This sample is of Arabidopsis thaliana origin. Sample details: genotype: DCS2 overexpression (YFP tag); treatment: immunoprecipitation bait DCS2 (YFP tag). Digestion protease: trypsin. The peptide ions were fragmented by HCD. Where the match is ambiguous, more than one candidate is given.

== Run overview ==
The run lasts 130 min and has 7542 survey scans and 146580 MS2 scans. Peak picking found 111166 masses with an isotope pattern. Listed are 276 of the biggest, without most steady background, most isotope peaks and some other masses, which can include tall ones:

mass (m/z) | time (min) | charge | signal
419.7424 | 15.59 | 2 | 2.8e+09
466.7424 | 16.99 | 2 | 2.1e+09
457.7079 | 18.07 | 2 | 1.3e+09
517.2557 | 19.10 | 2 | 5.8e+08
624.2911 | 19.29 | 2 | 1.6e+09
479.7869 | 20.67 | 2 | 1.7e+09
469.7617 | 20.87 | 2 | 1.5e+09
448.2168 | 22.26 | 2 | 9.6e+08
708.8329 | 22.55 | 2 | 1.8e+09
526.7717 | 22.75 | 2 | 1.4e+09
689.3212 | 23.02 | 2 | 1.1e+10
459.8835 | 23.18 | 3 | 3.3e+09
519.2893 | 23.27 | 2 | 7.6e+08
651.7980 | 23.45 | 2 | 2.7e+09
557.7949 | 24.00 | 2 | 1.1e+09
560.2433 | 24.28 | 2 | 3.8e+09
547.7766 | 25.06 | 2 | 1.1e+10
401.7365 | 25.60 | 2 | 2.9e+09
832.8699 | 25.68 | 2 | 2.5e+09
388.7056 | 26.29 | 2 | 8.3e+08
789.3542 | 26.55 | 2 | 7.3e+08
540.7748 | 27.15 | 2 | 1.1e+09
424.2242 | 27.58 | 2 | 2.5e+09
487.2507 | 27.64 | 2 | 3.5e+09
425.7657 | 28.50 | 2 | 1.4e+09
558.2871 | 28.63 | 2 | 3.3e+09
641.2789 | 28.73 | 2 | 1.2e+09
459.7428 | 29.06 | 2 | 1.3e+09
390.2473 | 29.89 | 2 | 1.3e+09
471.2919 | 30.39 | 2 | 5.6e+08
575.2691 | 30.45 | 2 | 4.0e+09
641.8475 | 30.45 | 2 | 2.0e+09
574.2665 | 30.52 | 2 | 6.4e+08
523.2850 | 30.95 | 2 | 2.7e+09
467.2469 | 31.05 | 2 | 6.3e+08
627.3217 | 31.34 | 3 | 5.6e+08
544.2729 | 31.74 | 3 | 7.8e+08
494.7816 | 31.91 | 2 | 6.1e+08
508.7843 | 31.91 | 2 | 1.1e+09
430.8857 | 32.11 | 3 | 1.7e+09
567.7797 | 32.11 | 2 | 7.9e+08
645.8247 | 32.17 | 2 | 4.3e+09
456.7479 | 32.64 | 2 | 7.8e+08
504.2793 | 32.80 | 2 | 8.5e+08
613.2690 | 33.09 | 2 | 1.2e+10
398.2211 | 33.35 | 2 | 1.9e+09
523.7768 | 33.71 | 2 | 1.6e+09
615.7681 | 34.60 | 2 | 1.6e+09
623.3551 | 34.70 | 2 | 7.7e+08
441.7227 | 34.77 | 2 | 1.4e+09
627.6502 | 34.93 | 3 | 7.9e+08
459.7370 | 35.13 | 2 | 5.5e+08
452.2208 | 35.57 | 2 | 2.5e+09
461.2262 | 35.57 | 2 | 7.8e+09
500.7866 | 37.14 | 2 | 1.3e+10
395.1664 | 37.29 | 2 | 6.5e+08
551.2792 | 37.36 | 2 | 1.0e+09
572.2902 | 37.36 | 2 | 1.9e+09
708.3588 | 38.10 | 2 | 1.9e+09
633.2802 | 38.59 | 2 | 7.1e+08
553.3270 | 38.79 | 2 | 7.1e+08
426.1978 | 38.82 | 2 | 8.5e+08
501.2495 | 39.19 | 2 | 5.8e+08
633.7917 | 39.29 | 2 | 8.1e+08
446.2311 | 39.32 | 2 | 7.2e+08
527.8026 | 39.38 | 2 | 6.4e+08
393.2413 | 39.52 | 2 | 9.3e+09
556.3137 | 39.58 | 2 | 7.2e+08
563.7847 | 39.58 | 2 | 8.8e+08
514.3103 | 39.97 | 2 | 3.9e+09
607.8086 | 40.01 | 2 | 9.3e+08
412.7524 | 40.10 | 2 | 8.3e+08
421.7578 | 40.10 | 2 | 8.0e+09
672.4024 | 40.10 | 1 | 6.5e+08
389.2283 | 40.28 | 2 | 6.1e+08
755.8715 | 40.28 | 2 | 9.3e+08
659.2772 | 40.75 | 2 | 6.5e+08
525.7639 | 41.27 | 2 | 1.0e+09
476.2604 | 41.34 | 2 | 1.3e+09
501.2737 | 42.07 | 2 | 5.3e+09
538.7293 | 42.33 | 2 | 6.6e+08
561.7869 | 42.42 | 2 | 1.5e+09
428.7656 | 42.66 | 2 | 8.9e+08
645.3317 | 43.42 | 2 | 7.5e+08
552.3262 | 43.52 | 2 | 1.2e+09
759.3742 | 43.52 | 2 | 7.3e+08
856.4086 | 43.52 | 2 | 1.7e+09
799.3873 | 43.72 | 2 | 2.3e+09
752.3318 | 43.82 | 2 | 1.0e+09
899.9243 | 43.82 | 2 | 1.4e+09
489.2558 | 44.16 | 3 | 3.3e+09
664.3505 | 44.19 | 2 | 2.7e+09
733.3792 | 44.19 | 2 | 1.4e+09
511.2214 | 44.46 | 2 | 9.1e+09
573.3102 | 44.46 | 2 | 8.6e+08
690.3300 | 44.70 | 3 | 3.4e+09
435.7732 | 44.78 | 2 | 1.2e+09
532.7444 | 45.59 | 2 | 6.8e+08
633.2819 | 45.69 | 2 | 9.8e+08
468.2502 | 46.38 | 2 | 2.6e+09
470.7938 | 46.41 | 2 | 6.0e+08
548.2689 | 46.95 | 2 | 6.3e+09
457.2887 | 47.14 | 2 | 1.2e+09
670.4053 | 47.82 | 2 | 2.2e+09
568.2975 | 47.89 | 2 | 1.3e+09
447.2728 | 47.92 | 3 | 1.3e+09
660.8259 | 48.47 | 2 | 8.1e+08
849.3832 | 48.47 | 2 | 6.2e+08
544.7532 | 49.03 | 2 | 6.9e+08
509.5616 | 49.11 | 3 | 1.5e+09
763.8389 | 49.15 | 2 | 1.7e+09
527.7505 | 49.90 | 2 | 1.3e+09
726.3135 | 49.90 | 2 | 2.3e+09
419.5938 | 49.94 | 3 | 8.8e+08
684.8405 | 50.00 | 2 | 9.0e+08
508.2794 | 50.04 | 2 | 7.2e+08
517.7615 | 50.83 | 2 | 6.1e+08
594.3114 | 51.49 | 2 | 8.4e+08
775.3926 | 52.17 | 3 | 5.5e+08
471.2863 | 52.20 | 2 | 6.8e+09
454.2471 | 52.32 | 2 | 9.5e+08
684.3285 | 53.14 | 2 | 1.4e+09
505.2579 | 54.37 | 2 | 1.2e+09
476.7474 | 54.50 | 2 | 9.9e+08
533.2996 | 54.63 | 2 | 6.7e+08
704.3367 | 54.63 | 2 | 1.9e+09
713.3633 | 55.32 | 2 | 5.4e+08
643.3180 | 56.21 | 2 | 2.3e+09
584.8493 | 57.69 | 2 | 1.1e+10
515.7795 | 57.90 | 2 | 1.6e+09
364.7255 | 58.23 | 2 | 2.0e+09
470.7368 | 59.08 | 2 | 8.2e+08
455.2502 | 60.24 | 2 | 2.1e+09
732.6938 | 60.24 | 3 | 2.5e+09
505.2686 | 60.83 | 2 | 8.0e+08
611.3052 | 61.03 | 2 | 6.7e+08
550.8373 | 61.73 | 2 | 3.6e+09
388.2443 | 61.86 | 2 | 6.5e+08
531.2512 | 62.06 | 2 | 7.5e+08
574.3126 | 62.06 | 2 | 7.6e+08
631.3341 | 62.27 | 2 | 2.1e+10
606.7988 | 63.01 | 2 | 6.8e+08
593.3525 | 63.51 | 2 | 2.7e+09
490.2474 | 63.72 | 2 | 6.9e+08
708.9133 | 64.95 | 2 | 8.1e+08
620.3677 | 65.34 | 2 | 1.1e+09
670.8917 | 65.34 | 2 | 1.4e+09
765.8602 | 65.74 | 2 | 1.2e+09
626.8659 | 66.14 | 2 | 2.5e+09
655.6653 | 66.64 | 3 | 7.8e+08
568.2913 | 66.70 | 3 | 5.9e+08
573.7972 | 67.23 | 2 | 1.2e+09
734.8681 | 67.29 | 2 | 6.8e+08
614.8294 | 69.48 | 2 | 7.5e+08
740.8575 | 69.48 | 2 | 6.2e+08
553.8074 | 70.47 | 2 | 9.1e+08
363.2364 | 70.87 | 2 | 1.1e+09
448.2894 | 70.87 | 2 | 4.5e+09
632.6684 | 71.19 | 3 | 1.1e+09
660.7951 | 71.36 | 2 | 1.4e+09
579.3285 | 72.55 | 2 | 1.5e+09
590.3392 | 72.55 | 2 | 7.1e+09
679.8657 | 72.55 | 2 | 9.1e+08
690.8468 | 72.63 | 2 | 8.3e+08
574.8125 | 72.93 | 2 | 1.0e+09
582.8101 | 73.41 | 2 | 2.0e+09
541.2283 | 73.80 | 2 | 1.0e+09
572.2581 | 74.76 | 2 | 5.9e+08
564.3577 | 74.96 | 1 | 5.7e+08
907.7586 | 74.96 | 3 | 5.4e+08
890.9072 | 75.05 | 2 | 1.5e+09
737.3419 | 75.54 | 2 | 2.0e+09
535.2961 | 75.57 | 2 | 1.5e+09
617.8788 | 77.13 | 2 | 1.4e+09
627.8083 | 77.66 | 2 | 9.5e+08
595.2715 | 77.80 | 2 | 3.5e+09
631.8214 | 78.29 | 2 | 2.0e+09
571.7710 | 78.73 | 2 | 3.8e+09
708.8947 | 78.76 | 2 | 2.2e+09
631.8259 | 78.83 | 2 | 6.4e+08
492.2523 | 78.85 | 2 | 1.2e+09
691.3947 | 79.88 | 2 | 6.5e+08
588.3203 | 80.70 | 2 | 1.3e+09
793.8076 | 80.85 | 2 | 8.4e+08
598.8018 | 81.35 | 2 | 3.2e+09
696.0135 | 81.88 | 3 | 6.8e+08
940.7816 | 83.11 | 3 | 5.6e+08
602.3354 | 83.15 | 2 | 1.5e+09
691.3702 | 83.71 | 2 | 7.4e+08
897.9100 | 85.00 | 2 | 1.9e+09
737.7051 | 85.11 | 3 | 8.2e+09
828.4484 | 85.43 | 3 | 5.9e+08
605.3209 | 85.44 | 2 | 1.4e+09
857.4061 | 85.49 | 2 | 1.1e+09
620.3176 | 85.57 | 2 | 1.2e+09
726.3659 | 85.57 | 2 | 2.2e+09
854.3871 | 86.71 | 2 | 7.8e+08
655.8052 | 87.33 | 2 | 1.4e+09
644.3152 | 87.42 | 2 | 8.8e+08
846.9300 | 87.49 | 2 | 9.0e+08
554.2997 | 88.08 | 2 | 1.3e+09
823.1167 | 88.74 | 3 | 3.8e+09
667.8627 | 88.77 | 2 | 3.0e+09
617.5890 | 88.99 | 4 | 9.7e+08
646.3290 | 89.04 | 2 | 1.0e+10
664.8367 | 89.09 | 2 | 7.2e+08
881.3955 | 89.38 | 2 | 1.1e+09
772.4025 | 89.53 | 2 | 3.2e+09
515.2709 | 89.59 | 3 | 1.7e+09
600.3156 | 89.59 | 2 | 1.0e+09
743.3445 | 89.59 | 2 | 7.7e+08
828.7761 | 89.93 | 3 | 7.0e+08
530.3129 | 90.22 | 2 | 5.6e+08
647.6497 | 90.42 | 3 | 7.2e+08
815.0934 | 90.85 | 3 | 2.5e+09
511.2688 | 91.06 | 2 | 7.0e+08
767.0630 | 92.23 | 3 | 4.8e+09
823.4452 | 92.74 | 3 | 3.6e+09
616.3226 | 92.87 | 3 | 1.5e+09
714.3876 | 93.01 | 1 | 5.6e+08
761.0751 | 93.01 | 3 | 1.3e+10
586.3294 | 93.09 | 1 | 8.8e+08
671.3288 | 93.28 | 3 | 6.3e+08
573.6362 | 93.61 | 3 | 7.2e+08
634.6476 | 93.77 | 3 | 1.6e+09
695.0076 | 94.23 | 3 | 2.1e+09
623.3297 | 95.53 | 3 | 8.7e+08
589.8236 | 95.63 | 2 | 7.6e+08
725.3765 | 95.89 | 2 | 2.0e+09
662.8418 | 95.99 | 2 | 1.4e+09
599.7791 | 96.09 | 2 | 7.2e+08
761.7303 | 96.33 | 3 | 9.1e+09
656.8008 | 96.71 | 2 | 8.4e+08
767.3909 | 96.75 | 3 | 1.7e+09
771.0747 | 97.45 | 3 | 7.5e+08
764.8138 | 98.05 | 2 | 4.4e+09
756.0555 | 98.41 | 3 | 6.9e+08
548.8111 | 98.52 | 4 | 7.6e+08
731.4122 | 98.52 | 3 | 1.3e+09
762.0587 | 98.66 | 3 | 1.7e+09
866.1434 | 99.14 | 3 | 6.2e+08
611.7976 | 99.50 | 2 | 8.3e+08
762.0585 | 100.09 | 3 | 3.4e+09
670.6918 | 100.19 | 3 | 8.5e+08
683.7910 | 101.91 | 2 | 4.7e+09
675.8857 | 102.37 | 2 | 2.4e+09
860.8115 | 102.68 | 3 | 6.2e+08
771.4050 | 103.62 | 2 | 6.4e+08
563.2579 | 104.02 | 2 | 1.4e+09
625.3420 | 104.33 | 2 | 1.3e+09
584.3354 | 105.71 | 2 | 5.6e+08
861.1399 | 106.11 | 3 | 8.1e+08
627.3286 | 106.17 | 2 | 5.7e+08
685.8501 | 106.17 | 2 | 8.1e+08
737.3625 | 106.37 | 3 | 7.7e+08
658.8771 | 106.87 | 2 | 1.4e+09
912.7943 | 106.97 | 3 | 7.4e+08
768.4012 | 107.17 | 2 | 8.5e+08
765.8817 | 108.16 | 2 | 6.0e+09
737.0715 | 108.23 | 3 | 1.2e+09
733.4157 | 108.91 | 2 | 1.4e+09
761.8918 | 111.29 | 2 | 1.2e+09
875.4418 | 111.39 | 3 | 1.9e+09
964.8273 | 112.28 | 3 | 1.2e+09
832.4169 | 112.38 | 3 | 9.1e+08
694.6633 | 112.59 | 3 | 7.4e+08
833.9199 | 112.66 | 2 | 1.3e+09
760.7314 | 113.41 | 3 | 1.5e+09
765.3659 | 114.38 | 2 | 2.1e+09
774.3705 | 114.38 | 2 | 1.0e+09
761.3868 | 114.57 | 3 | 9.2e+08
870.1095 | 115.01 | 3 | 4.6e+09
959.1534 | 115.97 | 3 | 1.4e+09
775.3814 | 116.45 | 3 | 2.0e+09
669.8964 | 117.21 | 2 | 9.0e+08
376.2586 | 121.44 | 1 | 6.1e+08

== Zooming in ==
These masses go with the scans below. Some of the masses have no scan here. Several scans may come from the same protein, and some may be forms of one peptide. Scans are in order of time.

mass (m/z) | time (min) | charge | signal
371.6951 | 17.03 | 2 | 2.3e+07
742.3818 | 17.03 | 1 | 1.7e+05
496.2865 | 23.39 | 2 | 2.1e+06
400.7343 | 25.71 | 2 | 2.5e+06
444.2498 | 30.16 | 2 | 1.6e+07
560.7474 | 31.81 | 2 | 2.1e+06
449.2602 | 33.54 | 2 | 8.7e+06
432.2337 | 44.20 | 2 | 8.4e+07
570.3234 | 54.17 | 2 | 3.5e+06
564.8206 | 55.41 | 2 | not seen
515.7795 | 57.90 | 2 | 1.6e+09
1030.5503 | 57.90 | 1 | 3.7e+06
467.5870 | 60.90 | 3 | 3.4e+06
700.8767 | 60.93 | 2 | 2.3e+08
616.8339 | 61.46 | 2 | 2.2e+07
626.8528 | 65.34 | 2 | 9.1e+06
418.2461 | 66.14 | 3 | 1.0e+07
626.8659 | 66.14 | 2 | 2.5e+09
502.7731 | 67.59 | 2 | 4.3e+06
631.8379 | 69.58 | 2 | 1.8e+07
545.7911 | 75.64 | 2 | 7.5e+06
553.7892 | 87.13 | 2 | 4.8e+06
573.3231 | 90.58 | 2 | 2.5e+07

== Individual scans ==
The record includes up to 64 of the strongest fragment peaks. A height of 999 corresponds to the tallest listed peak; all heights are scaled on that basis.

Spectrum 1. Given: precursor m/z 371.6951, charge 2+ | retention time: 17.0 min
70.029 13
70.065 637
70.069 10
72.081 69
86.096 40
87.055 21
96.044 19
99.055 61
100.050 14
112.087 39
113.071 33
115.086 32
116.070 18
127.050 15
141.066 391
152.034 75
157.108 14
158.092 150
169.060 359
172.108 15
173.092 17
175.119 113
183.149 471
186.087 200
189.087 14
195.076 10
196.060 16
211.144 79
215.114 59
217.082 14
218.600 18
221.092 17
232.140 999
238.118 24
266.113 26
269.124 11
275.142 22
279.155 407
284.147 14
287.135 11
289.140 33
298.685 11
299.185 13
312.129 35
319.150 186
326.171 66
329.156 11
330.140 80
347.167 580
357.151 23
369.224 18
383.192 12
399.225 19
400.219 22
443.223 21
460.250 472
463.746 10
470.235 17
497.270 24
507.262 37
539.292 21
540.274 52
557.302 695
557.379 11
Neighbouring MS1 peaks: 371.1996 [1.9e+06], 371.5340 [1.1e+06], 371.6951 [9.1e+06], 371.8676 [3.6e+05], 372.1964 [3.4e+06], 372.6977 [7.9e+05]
Candidate: ANPIDGR 99%
Source protein: ATP synthase subunit alpha, chloroplastic (atpA, P56757)
Interpreted peaks: 175.119 (y1+), 232.140 (y2+), 347.167 (y3+), 460.250 (y4+), 557.302 (y5+), 279.155 (y5++), 186.087 (b2+), 157.108 (y1-H2O+), 215.114 (y2-NH3+), 329.156 (y3-H2O+), 330.140 (y3-NH3+), 443.223 (y4-NH3+), 539.292 (y5-H2O+), 540.274 (y5-NH3+), 169.060 (b2-NH3+), 266.113 (b3-NH3+), 158.092 (a2+), 183.149 (internal PI-CO), 211.144 (internal PI), 326.171 (internal PID), 383.192 (internal PIDG), 70.065 (immonium P), 86.096 (immonium L/I), 87.055 (immonium N), 112.087 (immonium R-NH3)

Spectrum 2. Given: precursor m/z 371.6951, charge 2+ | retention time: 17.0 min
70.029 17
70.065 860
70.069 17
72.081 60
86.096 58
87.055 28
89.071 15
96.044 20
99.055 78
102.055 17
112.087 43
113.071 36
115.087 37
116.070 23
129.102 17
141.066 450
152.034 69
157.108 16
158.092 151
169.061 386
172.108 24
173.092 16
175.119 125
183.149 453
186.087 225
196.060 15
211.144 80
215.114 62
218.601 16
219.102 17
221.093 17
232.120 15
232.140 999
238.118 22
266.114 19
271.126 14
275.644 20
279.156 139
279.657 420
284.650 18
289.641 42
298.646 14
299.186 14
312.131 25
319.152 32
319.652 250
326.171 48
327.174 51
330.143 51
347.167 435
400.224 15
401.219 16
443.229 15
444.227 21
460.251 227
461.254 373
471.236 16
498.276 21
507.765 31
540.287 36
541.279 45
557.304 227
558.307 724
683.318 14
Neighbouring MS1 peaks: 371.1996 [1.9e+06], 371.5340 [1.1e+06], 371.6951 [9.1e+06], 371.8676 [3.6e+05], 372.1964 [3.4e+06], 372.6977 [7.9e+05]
Same precursor as scan 1 and at about the same time. The peaks in common include that scan's b2+, y1+, y2+, y3+, y4+, y5+ and y5++.
Candidate: ANPIDGR 99%
Source protein: ATP synthase subunit alpha, chloroplastic (atpA, P56757)
Interpreted peaks: 175.119 (y1+), 232.140 (y2+), 347.167 (y3+), 460.251 (y4+), 557.304 (y5+), 279.156 (y5++), 186.087 (b2+), 157.108 (y1-H2O+), 215.114 (y2-NH3+), 330.143 (y3-NH3+), 443.229 (y4-NH3+), 327.174 (y6-H2O++), 169.061 (b2-NH3+), 266.114 (b3-NH3+), 158.092 (a2+), 183.149 (internal PI-CO), 211.144 (internal PI), 326.171 (internal PID), 70.065 (immonium P), 86.096 (immonium L/I), 87.055 (immonium N), 112.087 (immonium R-NH3)

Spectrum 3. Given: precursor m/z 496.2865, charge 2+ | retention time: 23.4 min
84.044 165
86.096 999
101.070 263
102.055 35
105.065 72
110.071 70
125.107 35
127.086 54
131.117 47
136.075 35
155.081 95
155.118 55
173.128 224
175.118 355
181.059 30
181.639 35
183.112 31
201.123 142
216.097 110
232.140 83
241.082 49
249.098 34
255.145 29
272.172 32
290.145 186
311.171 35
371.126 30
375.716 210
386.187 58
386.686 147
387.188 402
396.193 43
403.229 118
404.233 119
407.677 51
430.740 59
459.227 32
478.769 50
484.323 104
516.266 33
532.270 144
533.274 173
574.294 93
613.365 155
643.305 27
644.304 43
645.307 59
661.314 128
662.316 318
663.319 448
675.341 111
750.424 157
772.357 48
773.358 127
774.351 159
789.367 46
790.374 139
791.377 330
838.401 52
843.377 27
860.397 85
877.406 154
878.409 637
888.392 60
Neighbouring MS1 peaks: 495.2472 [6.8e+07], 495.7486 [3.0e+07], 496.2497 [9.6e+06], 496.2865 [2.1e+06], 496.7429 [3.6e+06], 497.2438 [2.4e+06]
Candidate: LQHEVLPR 98%
Source protein: Mitochondrial outer membrane protein porin 2 (VDAC2, Q9FJX3)
Interpreted peaks: 175.118 (y1+), 272.172 (y2+), 484.323 (y4+), 613.365 (y5+), 750.424 (y6+), 375.716 (y6++), 255.145 (y2-NH3+), 430.740 (y7-H2O++), 84.044 (immonium E-H2O), 86.096 (immonium L/I), 101.070 (immonium Q), 102.055 (immonium E), 110.071 (immonium H)

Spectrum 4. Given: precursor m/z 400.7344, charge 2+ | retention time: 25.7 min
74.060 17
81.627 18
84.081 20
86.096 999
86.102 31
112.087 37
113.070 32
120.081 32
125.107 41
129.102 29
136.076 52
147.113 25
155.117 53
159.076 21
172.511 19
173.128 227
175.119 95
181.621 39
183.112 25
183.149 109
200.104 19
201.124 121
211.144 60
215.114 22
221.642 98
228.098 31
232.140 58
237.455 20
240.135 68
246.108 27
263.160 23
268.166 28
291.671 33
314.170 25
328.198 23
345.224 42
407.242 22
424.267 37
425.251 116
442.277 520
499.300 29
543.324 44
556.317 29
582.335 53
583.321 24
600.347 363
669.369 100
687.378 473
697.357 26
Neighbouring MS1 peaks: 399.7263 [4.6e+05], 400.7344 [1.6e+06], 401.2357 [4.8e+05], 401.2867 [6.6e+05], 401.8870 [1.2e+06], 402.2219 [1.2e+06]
Candidate: LSGTPIGR 99%
Source protein: Peptidyl-prolyl cis-trans isomerase CYP18-4 (CYP18-4, Q42406)
Interpreted peaks: 175.119 (y1+), 232.140 (y2+), 345.224 (y3+), 442.277 (y4+), 221.642 (y4++), 543.324 (y5+), 600.347 (y6+), 687.378 (y7+), 201.124 (b2+), 215.114 (y2-NH3+), 328.198 (y3-NH3+), 424.267 (y4-H2O+), 425.251 (y4-NH3+), 263.160 (y5-H2O++), 582.335 (y6-H2O+), 583.321 (y6-NH3+), 291.671 (y6-H2O++), 669.369 (y7-H2O+), 183.112 (b2-H2O+), 240.135 (b3-H2O+), 173.128 (a2+), 159.076 (internal GT), 183.149 (internal PI-CO), 211.144 (internal PI), 228.098 (internal SGT-H2O), 246.108 (internal SGT), 268.166 (internal PIG), 74.060 (immonium T), 86.096 (immonium L/I), 112.087 (immonium R-NH3)

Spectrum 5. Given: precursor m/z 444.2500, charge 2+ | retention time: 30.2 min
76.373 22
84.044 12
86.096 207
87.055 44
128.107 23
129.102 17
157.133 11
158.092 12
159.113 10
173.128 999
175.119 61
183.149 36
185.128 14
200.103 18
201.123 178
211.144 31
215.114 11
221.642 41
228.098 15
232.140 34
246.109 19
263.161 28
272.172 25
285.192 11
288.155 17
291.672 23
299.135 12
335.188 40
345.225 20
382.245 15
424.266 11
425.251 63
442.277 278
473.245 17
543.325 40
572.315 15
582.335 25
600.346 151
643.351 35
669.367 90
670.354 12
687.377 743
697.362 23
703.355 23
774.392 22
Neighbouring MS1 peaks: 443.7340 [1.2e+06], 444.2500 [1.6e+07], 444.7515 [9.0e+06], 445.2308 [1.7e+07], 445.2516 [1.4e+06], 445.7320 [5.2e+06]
Relative to scan 4, this peptide measures about 87.03 Da heavier. The peaks in common include scan 4's y1+, y2+, y3+, y4+, y4++, y5+, y6+ and y7+. Shifted by that mass: scan 4's b2+ to 288.155 (b3+ here).
Candidate: SLSGTPIGR 99%
Source protein: Peptidyl-prolyl cis-trans isomerase CYP18-4 (CYP18-4, Q42406)
Interpreted peaks: 175.119 (y1+), 232.140 (y2+), 345.225 (y3+), 442.277 (y4+), 221.642 (y4++), 543.325 (y5+), 600.346 (y6+), 687.377 (y7+), 201.123 (b2+), 288.155 (b3+), 158.092 (y1-NH3+), 215.114 (y2-NH3+), 424.266 (y4-H2O+), 425.251 (y4-NH3+), 263.161 (y5-H2O++), 582.335 (y6-H2O+), 291.672 (y6-H2O++), 669.367 (y7-H2O+), 670.354 (y7-NH3+), 335.188 (y7-H2O++), 173.128 (a2+), 183.149 (internal PI-CO), 211.144 (internal PI), 228.098 (internal SGT-H2O), 246.109 (internal SGT), 86.096 (immonium L/I)

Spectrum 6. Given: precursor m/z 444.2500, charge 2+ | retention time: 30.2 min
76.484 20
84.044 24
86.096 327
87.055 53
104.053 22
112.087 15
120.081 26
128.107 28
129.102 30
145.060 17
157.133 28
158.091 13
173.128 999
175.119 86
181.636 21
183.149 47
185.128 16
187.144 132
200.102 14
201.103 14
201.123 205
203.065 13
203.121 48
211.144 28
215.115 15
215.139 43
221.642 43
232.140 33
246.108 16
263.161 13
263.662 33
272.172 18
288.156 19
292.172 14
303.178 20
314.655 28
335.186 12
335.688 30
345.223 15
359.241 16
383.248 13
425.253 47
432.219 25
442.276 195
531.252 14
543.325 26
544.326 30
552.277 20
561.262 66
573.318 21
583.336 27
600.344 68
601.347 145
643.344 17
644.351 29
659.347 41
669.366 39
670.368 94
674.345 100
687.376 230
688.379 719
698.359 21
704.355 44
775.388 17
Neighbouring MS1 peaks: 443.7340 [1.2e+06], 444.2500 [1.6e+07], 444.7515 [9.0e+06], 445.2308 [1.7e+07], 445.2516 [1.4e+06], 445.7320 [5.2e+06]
Same precursor as scan 5 and at about the same time. Shared peaks include scan 5's y1+, y2+, y3+, y4+, y4++, y5+, y6+ and y7+.
Candidate: SLSGTPIGR 99%
Source protein: Peptidyl-prolyl cis-trans isomerase CYP18-4 (CYP18-4, Q42406)
Interpreted peaks: 175.119 (y1+), 232.140 (y2+), 345.223 (y3+), 442.276 (y4+), 221.642 (y4++), 543.325 (y5+), 600.344 (y6+), 687.376 (y7+), 201.123 (b2+), 288.156 (b3+), 158.091 (y1-NH3+), 215.115 (y2-NH3+), 425.253 (y4-NH3+), 263.161 (y5-H2O++), 669.366 (y7-H2O+), 335.186 (y7-H2O++), 173.128 (a2+), 145.060 (internal SG), 183.149 (internal PI-CO), 211.144 (internal PI), 246.108 (internal SGT), 86.096 (immonium L/I), 112.087 (immonium R-NH3)

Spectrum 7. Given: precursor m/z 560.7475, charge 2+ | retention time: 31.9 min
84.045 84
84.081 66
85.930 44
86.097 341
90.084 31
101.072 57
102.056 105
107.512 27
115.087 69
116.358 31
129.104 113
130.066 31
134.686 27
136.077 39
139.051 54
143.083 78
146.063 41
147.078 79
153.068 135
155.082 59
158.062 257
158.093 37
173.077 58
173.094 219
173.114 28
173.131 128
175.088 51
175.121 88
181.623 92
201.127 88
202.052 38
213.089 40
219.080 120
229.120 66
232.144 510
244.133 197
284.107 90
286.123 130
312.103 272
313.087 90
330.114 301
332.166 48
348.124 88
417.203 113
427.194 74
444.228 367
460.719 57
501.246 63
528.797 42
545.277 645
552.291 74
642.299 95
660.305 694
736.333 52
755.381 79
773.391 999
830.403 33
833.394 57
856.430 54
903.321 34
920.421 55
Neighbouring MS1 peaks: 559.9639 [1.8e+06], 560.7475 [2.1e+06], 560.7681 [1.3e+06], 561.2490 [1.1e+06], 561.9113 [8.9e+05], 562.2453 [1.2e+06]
Candidate: no reliable match

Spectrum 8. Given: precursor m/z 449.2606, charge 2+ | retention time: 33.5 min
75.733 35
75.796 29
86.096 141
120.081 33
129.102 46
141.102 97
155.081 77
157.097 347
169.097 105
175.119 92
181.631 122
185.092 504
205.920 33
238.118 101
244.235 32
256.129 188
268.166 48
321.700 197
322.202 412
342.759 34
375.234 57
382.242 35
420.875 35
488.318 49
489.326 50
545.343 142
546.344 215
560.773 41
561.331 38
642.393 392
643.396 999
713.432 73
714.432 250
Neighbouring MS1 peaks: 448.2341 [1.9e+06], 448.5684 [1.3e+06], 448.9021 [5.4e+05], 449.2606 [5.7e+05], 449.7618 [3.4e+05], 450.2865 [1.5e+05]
Candidate: SPAPGIISR 99%
Source protein: ATP synthase subunit alpha, chloroplastic (atpA, P56757)
Interpreted peaks: 175.119 (y1+), 375.234 (y3+), 488.318 (y4+), 545.343 (y5+), 642.393 (y6+), 321.700 (y6++), 713.432 (y7+), 185.092 (b2+), 256.129 (b3+), 238.118 (b3-H2O+), 157.097 (a2+), 141.102 (internal PA-CO), 155.081 (internal PG), 169.097 (internal PA), 268.166 (internal PGI), 86.096 (immonium L/I)

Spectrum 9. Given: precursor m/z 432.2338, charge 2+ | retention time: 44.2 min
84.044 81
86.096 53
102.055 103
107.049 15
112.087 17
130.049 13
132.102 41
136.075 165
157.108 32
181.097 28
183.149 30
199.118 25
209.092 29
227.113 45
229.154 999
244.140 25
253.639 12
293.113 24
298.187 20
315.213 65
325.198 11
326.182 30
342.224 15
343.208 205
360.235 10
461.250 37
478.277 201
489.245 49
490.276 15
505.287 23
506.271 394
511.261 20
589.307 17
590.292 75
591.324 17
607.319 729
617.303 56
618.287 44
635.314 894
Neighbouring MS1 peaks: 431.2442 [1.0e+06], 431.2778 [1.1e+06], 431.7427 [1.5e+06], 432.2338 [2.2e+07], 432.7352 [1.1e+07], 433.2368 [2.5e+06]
Candidate: RSVYEPL 98%
Source protein: ATP synthase subunit alpha, chloroplastic (atpA, P56757)
Interpreted peaks: 132.102 (y1+), 229.154 (y2+), 244.140 (b2+), 343.208 (b3+), 506.271 (b4+), 253.639 (b4++), 635.314 (b5+), 227.113 (b2-NH3+), 325.198 (b3-H2O+), 326.182 (b3-NH3+), 489.245 (b4-NH3+), 617.303 (b5-H2O+), 618.287 (b5-NH3+), 315.213 (a3+), 478.277 (a4+), 607.319 (a5+), 293.113 (internal YE), 84.044 (immonium E-H2O), 86.096 (immonium L/I), 102.055 (immonium E), 112.087 (immonium R-NH3), 136.075 (immonium Y)

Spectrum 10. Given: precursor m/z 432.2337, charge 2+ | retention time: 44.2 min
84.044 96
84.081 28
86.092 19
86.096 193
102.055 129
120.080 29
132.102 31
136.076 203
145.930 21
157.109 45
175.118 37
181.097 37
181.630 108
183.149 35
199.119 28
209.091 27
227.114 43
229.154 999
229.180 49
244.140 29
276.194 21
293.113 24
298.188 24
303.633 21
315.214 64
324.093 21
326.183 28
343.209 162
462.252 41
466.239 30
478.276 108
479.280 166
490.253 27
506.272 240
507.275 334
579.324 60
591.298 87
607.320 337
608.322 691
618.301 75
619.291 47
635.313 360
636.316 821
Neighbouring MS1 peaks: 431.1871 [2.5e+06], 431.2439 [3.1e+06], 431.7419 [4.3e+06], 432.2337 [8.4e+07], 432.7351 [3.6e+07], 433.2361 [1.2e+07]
The same precursor as scan 9 and at about the same time. Recurring here: that scan's b2+, b3+, b4+, b5+, y1+ and y2+.
Candidate: RSVYEPL 95%
Source protein: ATP synthase subunit alpha, chloroplastic (atpA, P56757)
Interpreted peaks: 132.102 (y1+), 229.154 (y2+), 244.140 (b2+), 343.209 (b3+), 506.272 (b4+), 635.313 (b5+), 227.114 (b2-NH3+), 326.183 (b3-NH3+), 315.214 (a3+), 478.276 (a4+), 607.320 (a5+), 84.044 (immonium E-H2O), 86.096 (immonium L/I), 102.055 (immonium E), 136.076 (immonium Y)

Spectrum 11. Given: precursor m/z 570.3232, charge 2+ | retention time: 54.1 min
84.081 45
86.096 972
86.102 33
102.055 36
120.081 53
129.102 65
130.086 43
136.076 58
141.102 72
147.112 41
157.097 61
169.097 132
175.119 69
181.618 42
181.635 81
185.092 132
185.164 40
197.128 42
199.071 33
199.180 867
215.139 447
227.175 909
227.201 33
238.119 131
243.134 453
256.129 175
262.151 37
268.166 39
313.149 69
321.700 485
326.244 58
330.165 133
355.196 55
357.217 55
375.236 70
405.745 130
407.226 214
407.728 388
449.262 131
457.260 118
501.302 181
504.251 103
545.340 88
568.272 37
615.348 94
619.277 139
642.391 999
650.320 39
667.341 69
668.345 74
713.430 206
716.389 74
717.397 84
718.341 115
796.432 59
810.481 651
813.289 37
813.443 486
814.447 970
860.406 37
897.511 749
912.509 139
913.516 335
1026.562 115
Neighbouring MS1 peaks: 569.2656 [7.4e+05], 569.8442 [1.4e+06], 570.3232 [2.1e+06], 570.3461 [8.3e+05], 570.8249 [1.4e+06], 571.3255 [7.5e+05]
Relative to scan 8, this peptide measures about 242.13 Da heavier. The peaks in common include scan 8's y1+, y3+, y5+, y6+, y6++ and y7+.
Candidate: IESPAPGIISR 99%
Source protein: ATP synthase subunit alpha, chloroplastic (atpA, P56757)
Interpreted peaks: 175.119 (y1+), 262.151 (y2+), 375.236 (y3+), 545.340 (y5+), 642.391 (y6+), 321.700 (y6++), 713.430 (y7+), 357.217 (y7++), 810.481 (y8+), 405.745 (y8++), 897.511 (y9+), 449.262 (y9++), 1026.562 (y10+), 243.134 (b2+), 330.165 (b3+), 215.139 (a2+), 141.102 (internal PA-CO), 157.097 (internal SP-CO), 169.097 (internal PA), 185.092 (internal SP), 199.180 (internal II-CO), 227.175 (internal II), 238.119 (internal SPA-H2O), 256.129 (internal SPA), 268.166 (internal PGI), 86.096 (immonium L/I), 102.055 (immonium E)

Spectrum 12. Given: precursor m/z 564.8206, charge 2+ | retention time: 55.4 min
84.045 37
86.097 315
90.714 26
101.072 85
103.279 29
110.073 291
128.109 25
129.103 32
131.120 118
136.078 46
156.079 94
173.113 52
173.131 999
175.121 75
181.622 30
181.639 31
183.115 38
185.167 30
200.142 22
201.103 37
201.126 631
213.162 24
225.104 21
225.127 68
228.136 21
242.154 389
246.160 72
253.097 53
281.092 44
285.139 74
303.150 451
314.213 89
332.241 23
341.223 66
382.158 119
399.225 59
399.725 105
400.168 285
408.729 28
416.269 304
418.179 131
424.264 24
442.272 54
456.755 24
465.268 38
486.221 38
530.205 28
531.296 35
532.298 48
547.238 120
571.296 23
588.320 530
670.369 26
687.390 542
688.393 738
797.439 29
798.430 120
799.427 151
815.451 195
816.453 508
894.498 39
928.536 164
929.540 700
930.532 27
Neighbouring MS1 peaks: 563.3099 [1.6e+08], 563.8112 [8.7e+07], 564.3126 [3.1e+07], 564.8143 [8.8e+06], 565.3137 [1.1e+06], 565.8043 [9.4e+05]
Candidate: TVLQVGDGIAR 99%
Source protein: ATP synthase subunit alpha, chloroplastic (atpA, P56757)
Interpreted peaks: 175.121 (y1+), 246.160 (y2+), 416.269 (y4+), 531.296 (y5+), 588.320 (y6+), 687.390 (y7+), 815.451 (y8+), 928.536 (y9+), 201.126 (b2+), 314.213 (b3+), 442.272 (b4+), 571.296 (y6-NH3+), 670.369 (y7-NH3+), 797.439 (y8-H2O+), 798.430 (y8-NH3+), 399.225 (y8-H2O++), 183.115 (b2-H2O+), 424.264 (b4-H2O+), 173.131 (a2+), 185.167 (internal VL-CO), 200.142 (internal QV-CO), 213.162 (internal VL), 228.136 (internal QV), 242.154 (internal LQ), 341.223 (internal VLQ), 84.045 (immonium Q-NH3), 86.097 (immonium L/I), 101.072 (immonium Q)

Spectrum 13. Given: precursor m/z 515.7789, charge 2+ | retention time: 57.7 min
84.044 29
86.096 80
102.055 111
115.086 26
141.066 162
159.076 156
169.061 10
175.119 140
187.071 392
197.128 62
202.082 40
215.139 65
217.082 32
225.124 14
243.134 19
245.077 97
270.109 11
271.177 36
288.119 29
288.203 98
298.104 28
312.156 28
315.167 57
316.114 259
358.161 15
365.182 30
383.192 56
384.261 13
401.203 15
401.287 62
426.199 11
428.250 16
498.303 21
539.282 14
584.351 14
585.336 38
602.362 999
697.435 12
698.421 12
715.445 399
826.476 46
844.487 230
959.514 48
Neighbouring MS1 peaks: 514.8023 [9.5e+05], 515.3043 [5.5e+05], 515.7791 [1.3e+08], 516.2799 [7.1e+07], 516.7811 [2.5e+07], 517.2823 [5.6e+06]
Candidate: ADEISNIIR 99%
Source protein: ATP synthase subunit alpha, chloroplastic (atpA, P56757)
Interpreted peaks: 175.119 (y1+), 288.203 (y2+), 401.287 (y3+), 602.362 (y5+), 715.445 (y6+), 844.487 (y7+), 959.514 (y8+), 187.071 (b2+), 316.114 (b3+), 271.177 (y2-NH3+), 384.261 (y3-NH3+), 498.303 (y4-NH3+), 584.351 (y5-H2O+), 585.336 (y5-NH3+), 697.435 (y6-H2O+), 698.421 (y6-NH3+), 826.476 (y7-H2O+), 169.061 (b2-H2O+), 298.104 (b3-H2O+), 159.076 (a2+), 288.119 (a3+), 202.082 (internal SN), 215.139 (internal EI-CO), 217.082 (internal DE-CO), 225.124 (internal EI-H2O), 243.134 (internal EI), 245.077 (internal DE), 315.167 (internal ISN), 358.161 (internal DEI), 428.250 (internal ISNI), 84.044 (immonium E-H2O), 86.096 (immonium L/I), 102.055 (immonium E)

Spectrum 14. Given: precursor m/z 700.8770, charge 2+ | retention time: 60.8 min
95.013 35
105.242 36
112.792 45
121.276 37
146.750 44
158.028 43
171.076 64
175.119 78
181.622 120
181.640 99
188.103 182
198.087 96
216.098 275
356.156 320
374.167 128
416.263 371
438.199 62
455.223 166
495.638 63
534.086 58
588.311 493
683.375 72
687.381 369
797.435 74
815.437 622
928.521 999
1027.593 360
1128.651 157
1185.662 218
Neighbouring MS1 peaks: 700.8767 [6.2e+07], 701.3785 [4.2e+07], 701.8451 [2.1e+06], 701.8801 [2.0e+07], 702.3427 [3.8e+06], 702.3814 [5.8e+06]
Relative to scan 12, the neutral mass is about 272.11 Da heavier. The peaks in common include that scan's y1+, y4+, y6+, y7+, y8+ and y9+.
Candidate: NTGTVLQVGDGIAR 99%
Source protein: ATP synthase subunit alpha, chloroplastic (atpA, P56757)
Interpreted peaks: 175.119 (y1+), 416.263 (y4+), 588.311 (y6+), 687.381 (y7+), 815.437 (y8+), 928.521 (y9+), 1027.593 (y10+), 1128.651 (y11+), 1185.662 (y12+), 216.098 (b2+), 374.167 (b4+), 797.435 (y8-H2O+), 198.087 (b2-H2O+), 356.156 (b4-H2O+), 455.223 (b5-H2O+), 188.103 (a2+)

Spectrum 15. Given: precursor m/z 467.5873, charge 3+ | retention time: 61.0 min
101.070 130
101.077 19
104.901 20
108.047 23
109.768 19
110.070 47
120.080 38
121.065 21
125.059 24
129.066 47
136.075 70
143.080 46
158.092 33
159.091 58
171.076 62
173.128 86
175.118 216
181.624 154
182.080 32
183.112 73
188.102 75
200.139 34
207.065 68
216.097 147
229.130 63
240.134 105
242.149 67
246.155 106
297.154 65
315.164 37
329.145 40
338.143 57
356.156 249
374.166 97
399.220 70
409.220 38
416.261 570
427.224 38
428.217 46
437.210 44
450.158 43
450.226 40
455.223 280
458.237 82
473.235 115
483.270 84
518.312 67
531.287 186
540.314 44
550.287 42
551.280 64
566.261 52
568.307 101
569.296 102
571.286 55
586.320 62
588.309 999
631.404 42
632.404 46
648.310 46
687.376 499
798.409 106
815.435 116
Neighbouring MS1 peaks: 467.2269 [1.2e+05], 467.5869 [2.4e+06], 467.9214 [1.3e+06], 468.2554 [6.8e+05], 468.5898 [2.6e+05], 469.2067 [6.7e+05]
Same neutral mass as scan 14, at another charge and at about the same time. The peaks in common include scan 14's b2+, b4+, y1+, y4+, y6+, y7+ and y8+.
Candidate: NTGTVLQVGDGIAR 99%
Source protein: ATP synthase subunit alpha, chloroplastic (atpA, P56757)
Interpreted peaks: 175.118 (y1+), 246.155 (y2+), 416.261 (y4+), 531.287 (y5+), 588.309 (y6+), 687.376 (y7+), 815.435 (y8+), 216.097 (b2+), 374.166 (b4+), 473.235 (b5+), 586.320 (b6+), 158.092 (y1-NH3+), 229.130 (y2-NH3+), 571.286 (y6-NH3+), 798.409 (y8-NH3+), 399.220 (y8-H2O++), 356.156 (b4-H2O+), 455.223 (b5-H2O+), 568.307 (b6-H2O+), 569.296 (b6-NH3+), 188.102 (a2+), 242.149 (internal LQ), 329.145 (internal VGDG), 101.070 (immonium Q)

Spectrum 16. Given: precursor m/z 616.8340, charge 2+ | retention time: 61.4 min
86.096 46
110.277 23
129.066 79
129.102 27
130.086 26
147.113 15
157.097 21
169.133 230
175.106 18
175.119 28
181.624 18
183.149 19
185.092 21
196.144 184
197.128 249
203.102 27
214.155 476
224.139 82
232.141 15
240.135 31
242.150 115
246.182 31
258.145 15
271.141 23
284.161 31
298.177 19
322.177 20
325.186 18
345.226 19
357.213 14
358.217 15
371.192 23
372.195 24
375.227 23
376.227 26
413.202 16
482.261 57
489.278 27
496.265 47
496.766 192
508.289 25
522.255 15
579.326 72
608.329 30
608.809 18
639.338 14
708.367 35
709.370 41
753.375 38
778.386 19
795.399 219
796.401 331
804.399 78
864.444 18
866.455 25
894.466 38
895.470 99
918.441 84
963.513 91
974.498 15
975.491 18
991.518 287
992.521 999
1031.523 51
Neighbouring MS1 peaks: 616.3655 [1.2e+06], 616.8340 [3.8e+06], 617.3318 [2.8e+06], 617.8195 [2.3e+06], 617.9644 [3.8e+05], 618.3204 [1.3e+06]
Candidate: QIPVSEAYLGR 99%
Source protein: ATP synthase subunit alpha, chloroplastic (atpA, P56757)
Interpreted peaks: 175.119 (y1+), 232.141 (y2+), 345.226 (y3+), 508.289 (y4+), 579.326 (y5+), 708.367 (y6+), 795.399 (y7+), 894.466 (y8+), 991.518 (y9+), 496.265 (y9++), 242.150 (b2+), 974.498 (y9-NH3+), 224.139 (b2-H2O+), 322.177 (b3-NH3+), 214.155 (a2+), 608.329 (parent-NH3++), 284.161 (internal PVS), 413.202 (internal PVSE), 86.096 (immonium L/I)

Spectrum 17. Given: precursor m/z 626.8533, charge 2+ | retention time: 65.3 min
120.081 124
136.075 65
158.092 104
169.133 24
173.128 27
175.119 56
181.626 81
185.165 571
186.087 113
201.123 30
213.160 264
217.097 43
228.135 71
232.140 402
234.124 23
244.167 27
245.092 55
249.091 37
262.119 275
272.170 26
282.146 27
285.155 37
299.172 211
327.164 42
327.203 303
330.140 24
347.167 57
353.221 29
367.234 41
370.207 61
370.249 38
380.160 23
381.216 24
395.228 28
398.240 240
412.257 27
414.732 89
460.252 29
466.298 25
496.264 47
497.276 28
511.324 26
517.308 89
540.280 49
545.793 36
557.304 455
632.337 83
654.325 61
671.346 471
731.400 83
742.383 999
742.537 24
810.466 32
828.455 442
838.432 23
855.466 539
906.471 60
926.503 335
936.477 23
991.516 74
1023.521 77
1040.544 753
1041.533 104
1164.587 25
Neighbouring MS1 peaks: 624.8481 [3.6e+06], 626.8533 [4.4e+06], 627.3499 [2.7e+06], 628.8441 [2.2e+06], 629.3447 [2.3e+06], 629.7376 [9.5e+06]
Relative to scan 1, the neutral mass is about 510.32 Da heavier. The peaks in common include that scan's y1+, y2+, y3+, y4+ and y5+.
Candidate: VINALANPIDGR 99%
Source protein: ATP synthase subunit alpha, chloroplastic (atpA, P56757)
Interpreted peaks: 175.119 (y1+), 232.140 (y2+), 347.167 (y3+), 460.252 (y4+), 557.304 (y5+), 671.346 (y6+), 742.383 (y7+), 855.466 (y8+), 926.503 (y9+), 1040.544 (y10+), 213.160 (b2+), 327.203 (b3+), 398.240 (b4+), 511.324 (b5+), 158.092 (y1-NH3+), 330.140 (y3-NH3+), 540.280 (y5-NH3+), 654.325 (y6-NH3+), 1023.521 (y10-NH3+), 381.216 (b4-NH3+), 185.165 (a2+), 186.087 (internal NA), 228.135 (internal IN), 299.172 (internal INA), 370.207 (internal NALA), 412.257 (internal INAL)

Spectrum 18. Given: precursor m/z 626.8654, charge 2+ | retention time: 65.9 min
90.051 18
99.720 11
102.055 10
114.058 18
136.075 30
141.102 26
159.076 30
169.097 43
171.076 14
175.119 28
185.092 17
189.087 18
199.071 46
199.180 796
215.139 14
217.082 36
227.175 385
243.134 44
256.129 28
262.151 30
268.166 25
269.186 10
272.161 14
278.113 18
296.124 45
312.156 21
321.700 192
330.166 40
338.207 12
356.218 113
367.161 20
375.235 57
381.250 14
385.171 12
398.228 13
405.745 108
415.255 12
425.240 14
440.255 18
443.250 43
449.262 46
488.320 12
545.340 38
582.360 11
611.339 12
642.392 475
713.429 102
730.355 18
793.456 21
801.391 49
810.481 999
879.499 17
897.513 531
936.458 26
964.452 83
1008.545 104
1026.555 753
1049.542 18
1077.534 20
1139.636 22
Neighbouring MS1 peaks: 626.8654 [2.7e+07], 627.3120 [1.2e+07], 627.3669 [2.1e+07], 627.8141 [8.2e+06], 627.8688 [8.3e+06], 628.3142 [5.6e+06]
Relative to scan 11, the neutral mass is about 113.08 Da heavier. Shared peaks include that scan's y6+, y6++, y7+, y8+, y8++, y9+, y9++ and y10+. Shifted by that mass: that scan's b2+ to 356.218 (b3+ here), b3+ to 443.250 (b4+ here).
Candidate: LIESPAPGIISR 99%
Source protein: ATP synthase subunit alpha, chloroplastic (atpA, P56757)
Interpreted peaks: 175.119 (y1+), 262.151 (y2+), 375.235 (y3+), 488.320 (y4+), 545.340 (y5+), 642.392 (y6+), 321.700 (y6++), 713.429 (y7+), 810.481 (y8+), 405.745 (y8++), 897.513 (y9+), 449.262 (y9++), 1026.555 (y10+), 1139.636 (y11+), 227.175 (b2+), 356.218 (b3+), 443.250 (b4+), 611.339 (b6+), 793.456 (y8-NH3+), 879.499 (y9-H2O+), 440.255 (y9-H2O++), 1008.545 (y10-H2O+), 338.207 (b3-H2O+), 425.240 (b4-H2O+), 199.180 (a2+), 415.255 (a4+), 141.102 (internal PA-CO), 169.097 (internal PA), 185.092 (internal SP), 189.087 (internal ES-CO), 199.071 (internal ES-H2O), 215.139 (internal IE-CO), 217.082 (internal ES), 243.134 (internal IE), 256.129 (internal SPA), 268.166 (internal PGI), 312.156 (internal IES-H2O), 330.166 (internal IES), 381.250 (internal PGII), 385.171 (internal ESPA), 102.055 (immonium E)

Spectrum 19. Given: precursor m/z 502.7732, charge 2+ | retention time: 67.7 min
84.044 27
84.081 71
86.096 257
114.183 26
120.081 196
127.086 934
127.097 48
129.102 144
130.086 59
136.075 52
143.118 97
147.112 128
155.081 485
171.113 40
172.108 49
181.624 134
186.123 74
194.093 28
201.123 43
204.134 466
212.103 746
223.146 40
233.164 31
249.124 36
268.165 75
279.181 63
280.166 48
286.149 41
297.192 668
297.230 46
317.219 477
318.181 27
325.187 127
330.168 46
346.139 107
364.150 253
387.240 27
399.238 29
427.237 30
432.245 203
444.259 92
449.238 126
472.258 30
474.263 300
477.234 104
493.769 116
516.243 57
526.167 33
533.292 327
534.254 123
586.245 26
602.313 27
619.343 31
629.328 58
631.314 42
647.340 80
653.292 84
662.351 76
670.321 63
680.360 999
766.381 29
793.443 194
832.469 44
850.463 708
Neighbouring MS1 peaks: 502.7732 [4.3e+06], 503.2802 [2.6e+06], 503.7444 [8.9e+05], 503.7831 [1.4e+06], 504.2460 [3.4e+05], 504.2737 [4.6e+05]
Candidate: GPGLFTDIGK 99%
Source protein: Mitochondrial outer membrane protein porin 2 (VDAC2, Q9FJX3)
Interpreted peaks: 147.112 (y1+), 204.134 (y2+), 317.219 (y3+), 432.245 (y4+), 533.292 (y5+), 680.360 (y6+), 793.443 (y7+), 850.463 (y8+), 474.263 (y9++), 155.081 (b2+), 212.103 (b3+), 325.187 (b4+), 472.258 (b5+), 129.102 (y1-H2O+), 130.086 (y1-NH3+), 186.123 (y2-H2O+), 662.351 (y6-H2O+), 194.093 (b3-H2O+), 670.321 (b7-H2O+), 127.086 (a2+), 297.192 (a4+), 444.259 (a5+), 493.769 (parent-H2O++), 143.118 (internal GL-CO), 171.113 (internal GL), 249.124 (internal FT), 268.165 (internal PGL), 318.181 (internal GLF), 330.168 (internal TDI), 346.139 (internal FTD-H2O), 364.150 (internal FTD), 477.234 (internal LFTD), 84.081 (immonium K-NH3), 86.096 (immonium L/I), 120.081 (immonium F)

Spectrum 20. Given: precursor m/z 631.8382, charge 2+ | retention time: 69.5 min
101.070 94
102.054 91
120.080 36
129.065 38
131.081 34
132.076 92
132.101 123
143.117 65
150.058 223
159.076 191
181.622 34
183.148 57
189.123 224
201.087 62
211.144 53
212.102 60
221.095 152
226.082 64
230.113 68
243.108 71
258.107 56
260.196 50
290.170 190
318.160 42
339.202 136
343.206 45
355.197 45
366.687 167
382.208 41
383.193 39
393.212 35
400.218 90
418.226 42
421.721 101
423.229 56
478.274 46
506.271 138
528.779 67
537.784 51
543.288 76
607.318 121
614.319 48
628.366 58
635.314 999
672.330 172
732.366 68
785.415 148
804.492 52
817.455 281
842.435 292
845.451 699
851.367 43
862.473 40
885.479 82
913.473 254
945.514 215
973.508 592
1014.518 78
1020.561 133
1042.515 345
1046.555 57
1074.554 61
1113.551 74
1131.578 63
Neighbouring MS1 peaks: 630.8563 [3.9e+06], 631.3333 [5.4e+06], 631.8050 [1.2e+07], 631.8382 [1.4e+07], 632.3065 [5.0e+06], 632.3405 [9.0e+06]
Against scan 9, this peptide measures about 399.21 Da heavier. The peaks in common include scan 9's b3+, b4+, b5+ and y1+. Shifted by that mass: scan 9's y2+ to 628.366 (y6+ here).
Candidate: RSVYEPLQTGL 99%
Source protein: ATP synthase subunit alpha, chloroplastic (atpA, P56757)
Interpreted peaks: 132.101 (y1+), 189.123 (y2+), 290.170 (y3+), 418.226 (y4+), 628.366 (y6+), 343.206 (b3+), 506.271 (b4+), 635.314 (b5+), 318.160 (b5++), 732.366 (b6+), 366.687 (b6++), 845.451 (b7+), 423.229 (b7++), 973.508 (b8+), 1074.554 (b9+), 537.784 (b9++), 1131.578 (b10+), 400.218 (y4-H2O+), 528.779 (b9-H2O++), 478.274 (a4+), 607.318 (a5+), 817.455 (a7+), 945.514 (a8+), 1046.555 (a9+), 131.081 (internal TG-CO), 159.076 (internal TG), 183.148 (internal PL-CO), 211.144 (internal PL), 212.102 (internal QT-H2O), 230.113 (internal QT), 339.202 (internal PLQ), 101.070 (immonium Q), 102.054 (immonium E)

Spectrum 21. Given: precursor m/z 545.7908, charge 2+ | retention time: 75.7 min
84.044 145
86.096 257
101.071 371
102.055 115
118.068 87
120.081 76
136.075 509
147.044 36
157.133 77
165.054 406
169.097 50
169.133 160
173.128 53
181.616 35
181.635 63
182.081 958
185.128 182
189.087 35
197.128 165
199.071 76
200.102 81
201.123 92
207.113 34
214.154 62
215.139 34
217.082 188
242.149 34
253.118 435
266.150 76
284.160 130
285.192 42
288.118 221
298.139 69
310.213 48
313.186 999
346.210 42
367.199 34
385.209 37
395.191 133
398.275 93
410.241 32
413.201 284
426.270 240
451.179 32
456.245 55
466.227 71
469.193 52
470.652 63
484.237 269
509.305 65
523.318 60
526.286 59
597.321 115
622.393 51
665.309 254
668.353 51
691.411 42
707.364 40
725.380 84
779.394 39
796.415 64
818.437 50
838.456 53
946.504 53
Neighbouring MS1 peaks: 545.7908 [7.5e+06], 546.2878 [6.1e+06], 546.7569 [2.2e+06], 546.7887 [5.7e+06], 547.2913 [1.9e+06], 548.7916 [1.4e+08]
Candidate: IAQIPVSEAY 99%
Source protein: ATP synthase subunit alpha, chloroplastic (atpA, P56757)
Interpreted peaks: 182.081 (y1+), 253.118 (y2+), 469.193 (y4+), 665.309 (y6+), 185.128 (b2+), 313.186 (b3+), 426.270 (b4+), 523.318 (b5+), 622.393 (b6+), 838.456 (b8+), 451.179 (y4-H2O+), 691.411 (b7-H2O+), 157.133 (a2+), 285.192 (a3+), 398.275 (a4+), 169.133 (internal PV-CO), 189.087 (internal SE-CO), 197.128 (internal PV), 199.071 (internal SE-H2O), 200.102 (internal AQ), 214.154 (internal QI-CO), 217.082 (internal SE), 242.149 (internal QI), 266.150 (internal PVS-H2O), 284.160 (internal PVS), 288.118 (internal SEA), 310.213 (internal IPV), 410.241 (internal AQIP), 413.201 (internal PVSE), 484.237 (internal PVSEA), 84.044 (immonium E-H2O), 86.096 (immonium L/I), 101.071 (immonium Q), 102.055 (immonium E), 136.075 (immonium Y)

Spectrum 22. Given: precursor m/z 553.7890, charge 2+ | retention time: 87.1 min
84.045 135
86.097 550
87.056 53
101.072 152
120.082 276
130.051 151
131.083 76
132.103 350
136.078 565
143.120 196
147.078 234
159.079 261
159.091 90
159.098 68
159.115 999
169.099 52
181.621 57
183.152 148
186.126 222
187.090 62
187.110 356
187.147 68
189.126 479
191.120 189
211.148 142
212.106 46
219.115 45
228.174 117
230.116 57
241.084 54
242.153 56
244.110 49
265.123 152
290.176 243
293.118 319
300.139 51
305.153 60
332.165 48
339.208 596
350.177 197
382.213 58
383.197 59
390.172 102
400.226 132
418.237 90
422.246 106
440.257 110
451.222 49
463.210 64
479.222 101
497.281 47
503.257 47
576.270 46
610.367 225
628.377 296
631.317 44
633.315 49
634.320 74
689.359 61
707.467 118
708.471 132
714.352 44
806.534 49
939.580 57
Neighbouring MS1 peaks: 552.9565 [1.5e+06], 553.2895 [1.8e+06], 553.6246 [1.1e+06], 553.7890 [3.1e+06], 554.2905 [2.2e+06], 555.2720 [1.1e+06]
Relative to scan 20, this peptide measures about 156.10 Da lighter. Shared peaks include that scan's y1+, y2+, y3+, y4+ and y6+. Shifted by that mass: scan 20's b3+ to 187.110 (b2+ here), b4+ to 350.177 (b3+ here), b5+ to 479.222 (b4+ here), b6+ to 576.270 (b5+ here), b7+ to 689.359 (b6+ here).
Candidate: SVYEPLQTGL 99%
Source protein: ATP synthase subunit alpha, chloroplastic (atpA, P56757)
Interpreted peaks: 132.103 (y1+), 189.126 (y2+), 290.176 (y3+), 418.237 (y4+), 628.377 (y6+), 187.110 (b2+), 350.177 (b3+), 479.222 (b4+), 576.270 (b5+), 689.359 (b6+), 400.226 (y4-H2O+), 610.367 (y6-H2O+), 169.099 (b2-H2O+), 332.165 (b3-H2O+), 159.115 (a2+), 451.222 (a4+), 131.083 (internal TG-CO), 159.079 (internal TG), 183.152 (internal PL-CO), 211.148 (internal PL), 212.106 (internal QT-H2O), 230.116 (internal QT), 242.153 (internal LQ), 265.123 (internal YE-CO), 293.118 (internal YE), 339.208 (internal PLQ), 390.172 (internal YEP), 440.257 (internal PLQT), 497.281 (internal PLQTG), 503.257 (internal YEPL), 84.045 (immonium E-H2O), 86.097 (immonium L/I), 101.072 (immonium Q), 136.078 (immonium Y)

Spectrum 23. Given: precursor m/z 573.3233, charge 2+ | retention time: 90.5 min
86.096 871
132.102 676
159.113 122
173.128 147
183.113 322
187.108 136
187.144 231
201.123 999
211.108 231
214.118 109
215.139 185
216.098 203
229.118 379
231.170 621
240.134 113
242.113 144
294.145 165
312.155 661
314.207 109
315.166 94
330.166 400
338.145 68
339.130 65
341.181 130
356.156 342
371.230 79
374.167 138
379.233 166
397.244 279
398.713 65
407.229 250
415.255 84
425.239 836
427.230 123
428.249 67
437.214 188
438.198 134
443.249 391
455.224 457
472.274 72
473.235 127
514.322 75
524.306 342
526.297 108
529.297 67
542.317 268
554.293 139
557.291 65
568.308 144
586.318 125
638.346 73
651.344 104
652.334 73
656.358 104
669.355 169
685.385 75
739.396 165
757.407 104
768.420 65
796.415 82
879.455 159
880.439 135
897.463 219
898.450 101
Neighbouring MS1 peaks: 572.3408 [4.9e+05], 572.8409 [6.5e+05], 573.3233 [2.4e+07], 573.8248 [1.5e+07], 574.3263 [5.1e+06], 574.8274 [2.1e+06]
Candidate: EVTIVNTGTVL 99%
Source protein: ATP synthase subunit alpha, chloroplastic (atpA, P56757)
Interpreted peaks: 132.102 (y1+), 231.170 (y2+), 229.118 (b2+), 330.166 (b3+), 443.249 (b4+), 542.317 (b5+), 656.358 (b6+), 757.407 (b7+), 314.207 (y3-H2O+), 371.230 (y4-H2O+), 472.274 (y5-H2O+), 586.318 (y6-H2O+), 685.385 (y7-H2O+), 211.108 (b2-H2O+), 312.155 (b3-H2O+), 425.239 (b4-H2O+), 524.306 (b5-H2O+), 638.346 (b6-H2O+), 739.396 (b7-H2O+), 796.415 (b8-H2O+), 897.463 (b9-H2O+), 898.450 (b9-NH3+), 201.123 (a2+), 415.255 (a4+), 514.322 (a5+), 187.144 (internal TI-CO), 214.118 (internal VN), 215.139 (internal TI), 216.098 (internal NT), 315.166 (internal VNT), 374.167 (internal NTGT), 428.249 (internal TIVN), 86.096 (immonium L/I)

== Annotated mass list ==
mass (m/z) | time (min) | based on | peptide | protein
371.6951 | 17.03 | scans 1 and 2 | ANPIDGR | atpA
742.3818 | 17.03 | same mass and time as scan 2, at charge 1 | ANPIDGR | atpA
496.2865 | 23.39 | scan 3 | LQHEVLPR | VDAC2
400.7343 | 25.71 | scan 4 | LSGTPIGR | CYP18-4
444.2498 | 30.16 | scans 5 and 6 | SLSGTPIGR | CYP18-4
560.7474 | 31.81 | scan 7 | unlabelled | -
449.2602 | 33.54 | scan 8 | SPAPGIISR | atpA
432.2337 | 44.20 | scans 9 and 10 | RSVYEPL | atpA
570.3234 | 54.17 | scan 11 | IESPAPGIISR | atpA
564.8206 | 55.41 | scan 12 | TVLQVGDGIAR | atpA
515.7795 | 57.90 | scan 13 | ADEISNIIR | atpA
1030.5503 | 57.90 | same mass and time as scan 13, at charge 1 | ADEISNIIR | atpA
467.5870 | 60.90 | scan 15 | NTGTVLQVGDGIAR | atpA
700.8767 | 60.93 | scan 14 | NTGTVLQVGDGIAR | atpA
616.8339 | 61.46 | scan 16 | QIPVSEAYLGR | atpA
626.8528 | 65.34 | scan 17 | VINALANPIDGR | atpA
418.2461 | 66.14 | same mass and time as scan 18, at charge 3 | LIESPAPGIISR | atpA
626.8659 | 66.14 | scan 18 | LIESPAPGIISR | atpA
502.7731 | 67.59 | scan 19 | GPGLFTDIGK | VDAC2
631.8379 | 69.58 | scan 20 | RSVYEPLQTGL | atpA
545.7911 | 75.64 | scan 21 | IAQIPVSEAY | atpA
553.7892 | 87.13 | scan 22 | SVYEPLQTGL | atpA
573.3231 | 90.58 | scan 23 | EVTIVNTGTVL | atpA

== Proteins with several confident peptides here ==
- Scans 1, 2, 8, 9, 10, 11, 12, 13, 14, 15, 16, 17, 18, 20, 21, 22 and 23: 14 peptides of ATP synthase subunit alpha, chloroplastic (atpA, P56757). These scans cover residues 6-14, 23-41, 95-119 and 129-151 of its 507 residues.
- Scans 3 and 19: 2 peptides of Mitochondrial outer membrane protein porin 2 (VDAC2, Q9FJX3). These scans cover residues 4-13 and 241-248 of its 276 residues.
- Scans 4, 5 and 6: 2 peptides of Peptidyl-prolyl cis-trans isomerase CYP18-4 (CYP18-4, Q42406). These scans cover residues 11-19 of its 172 residues.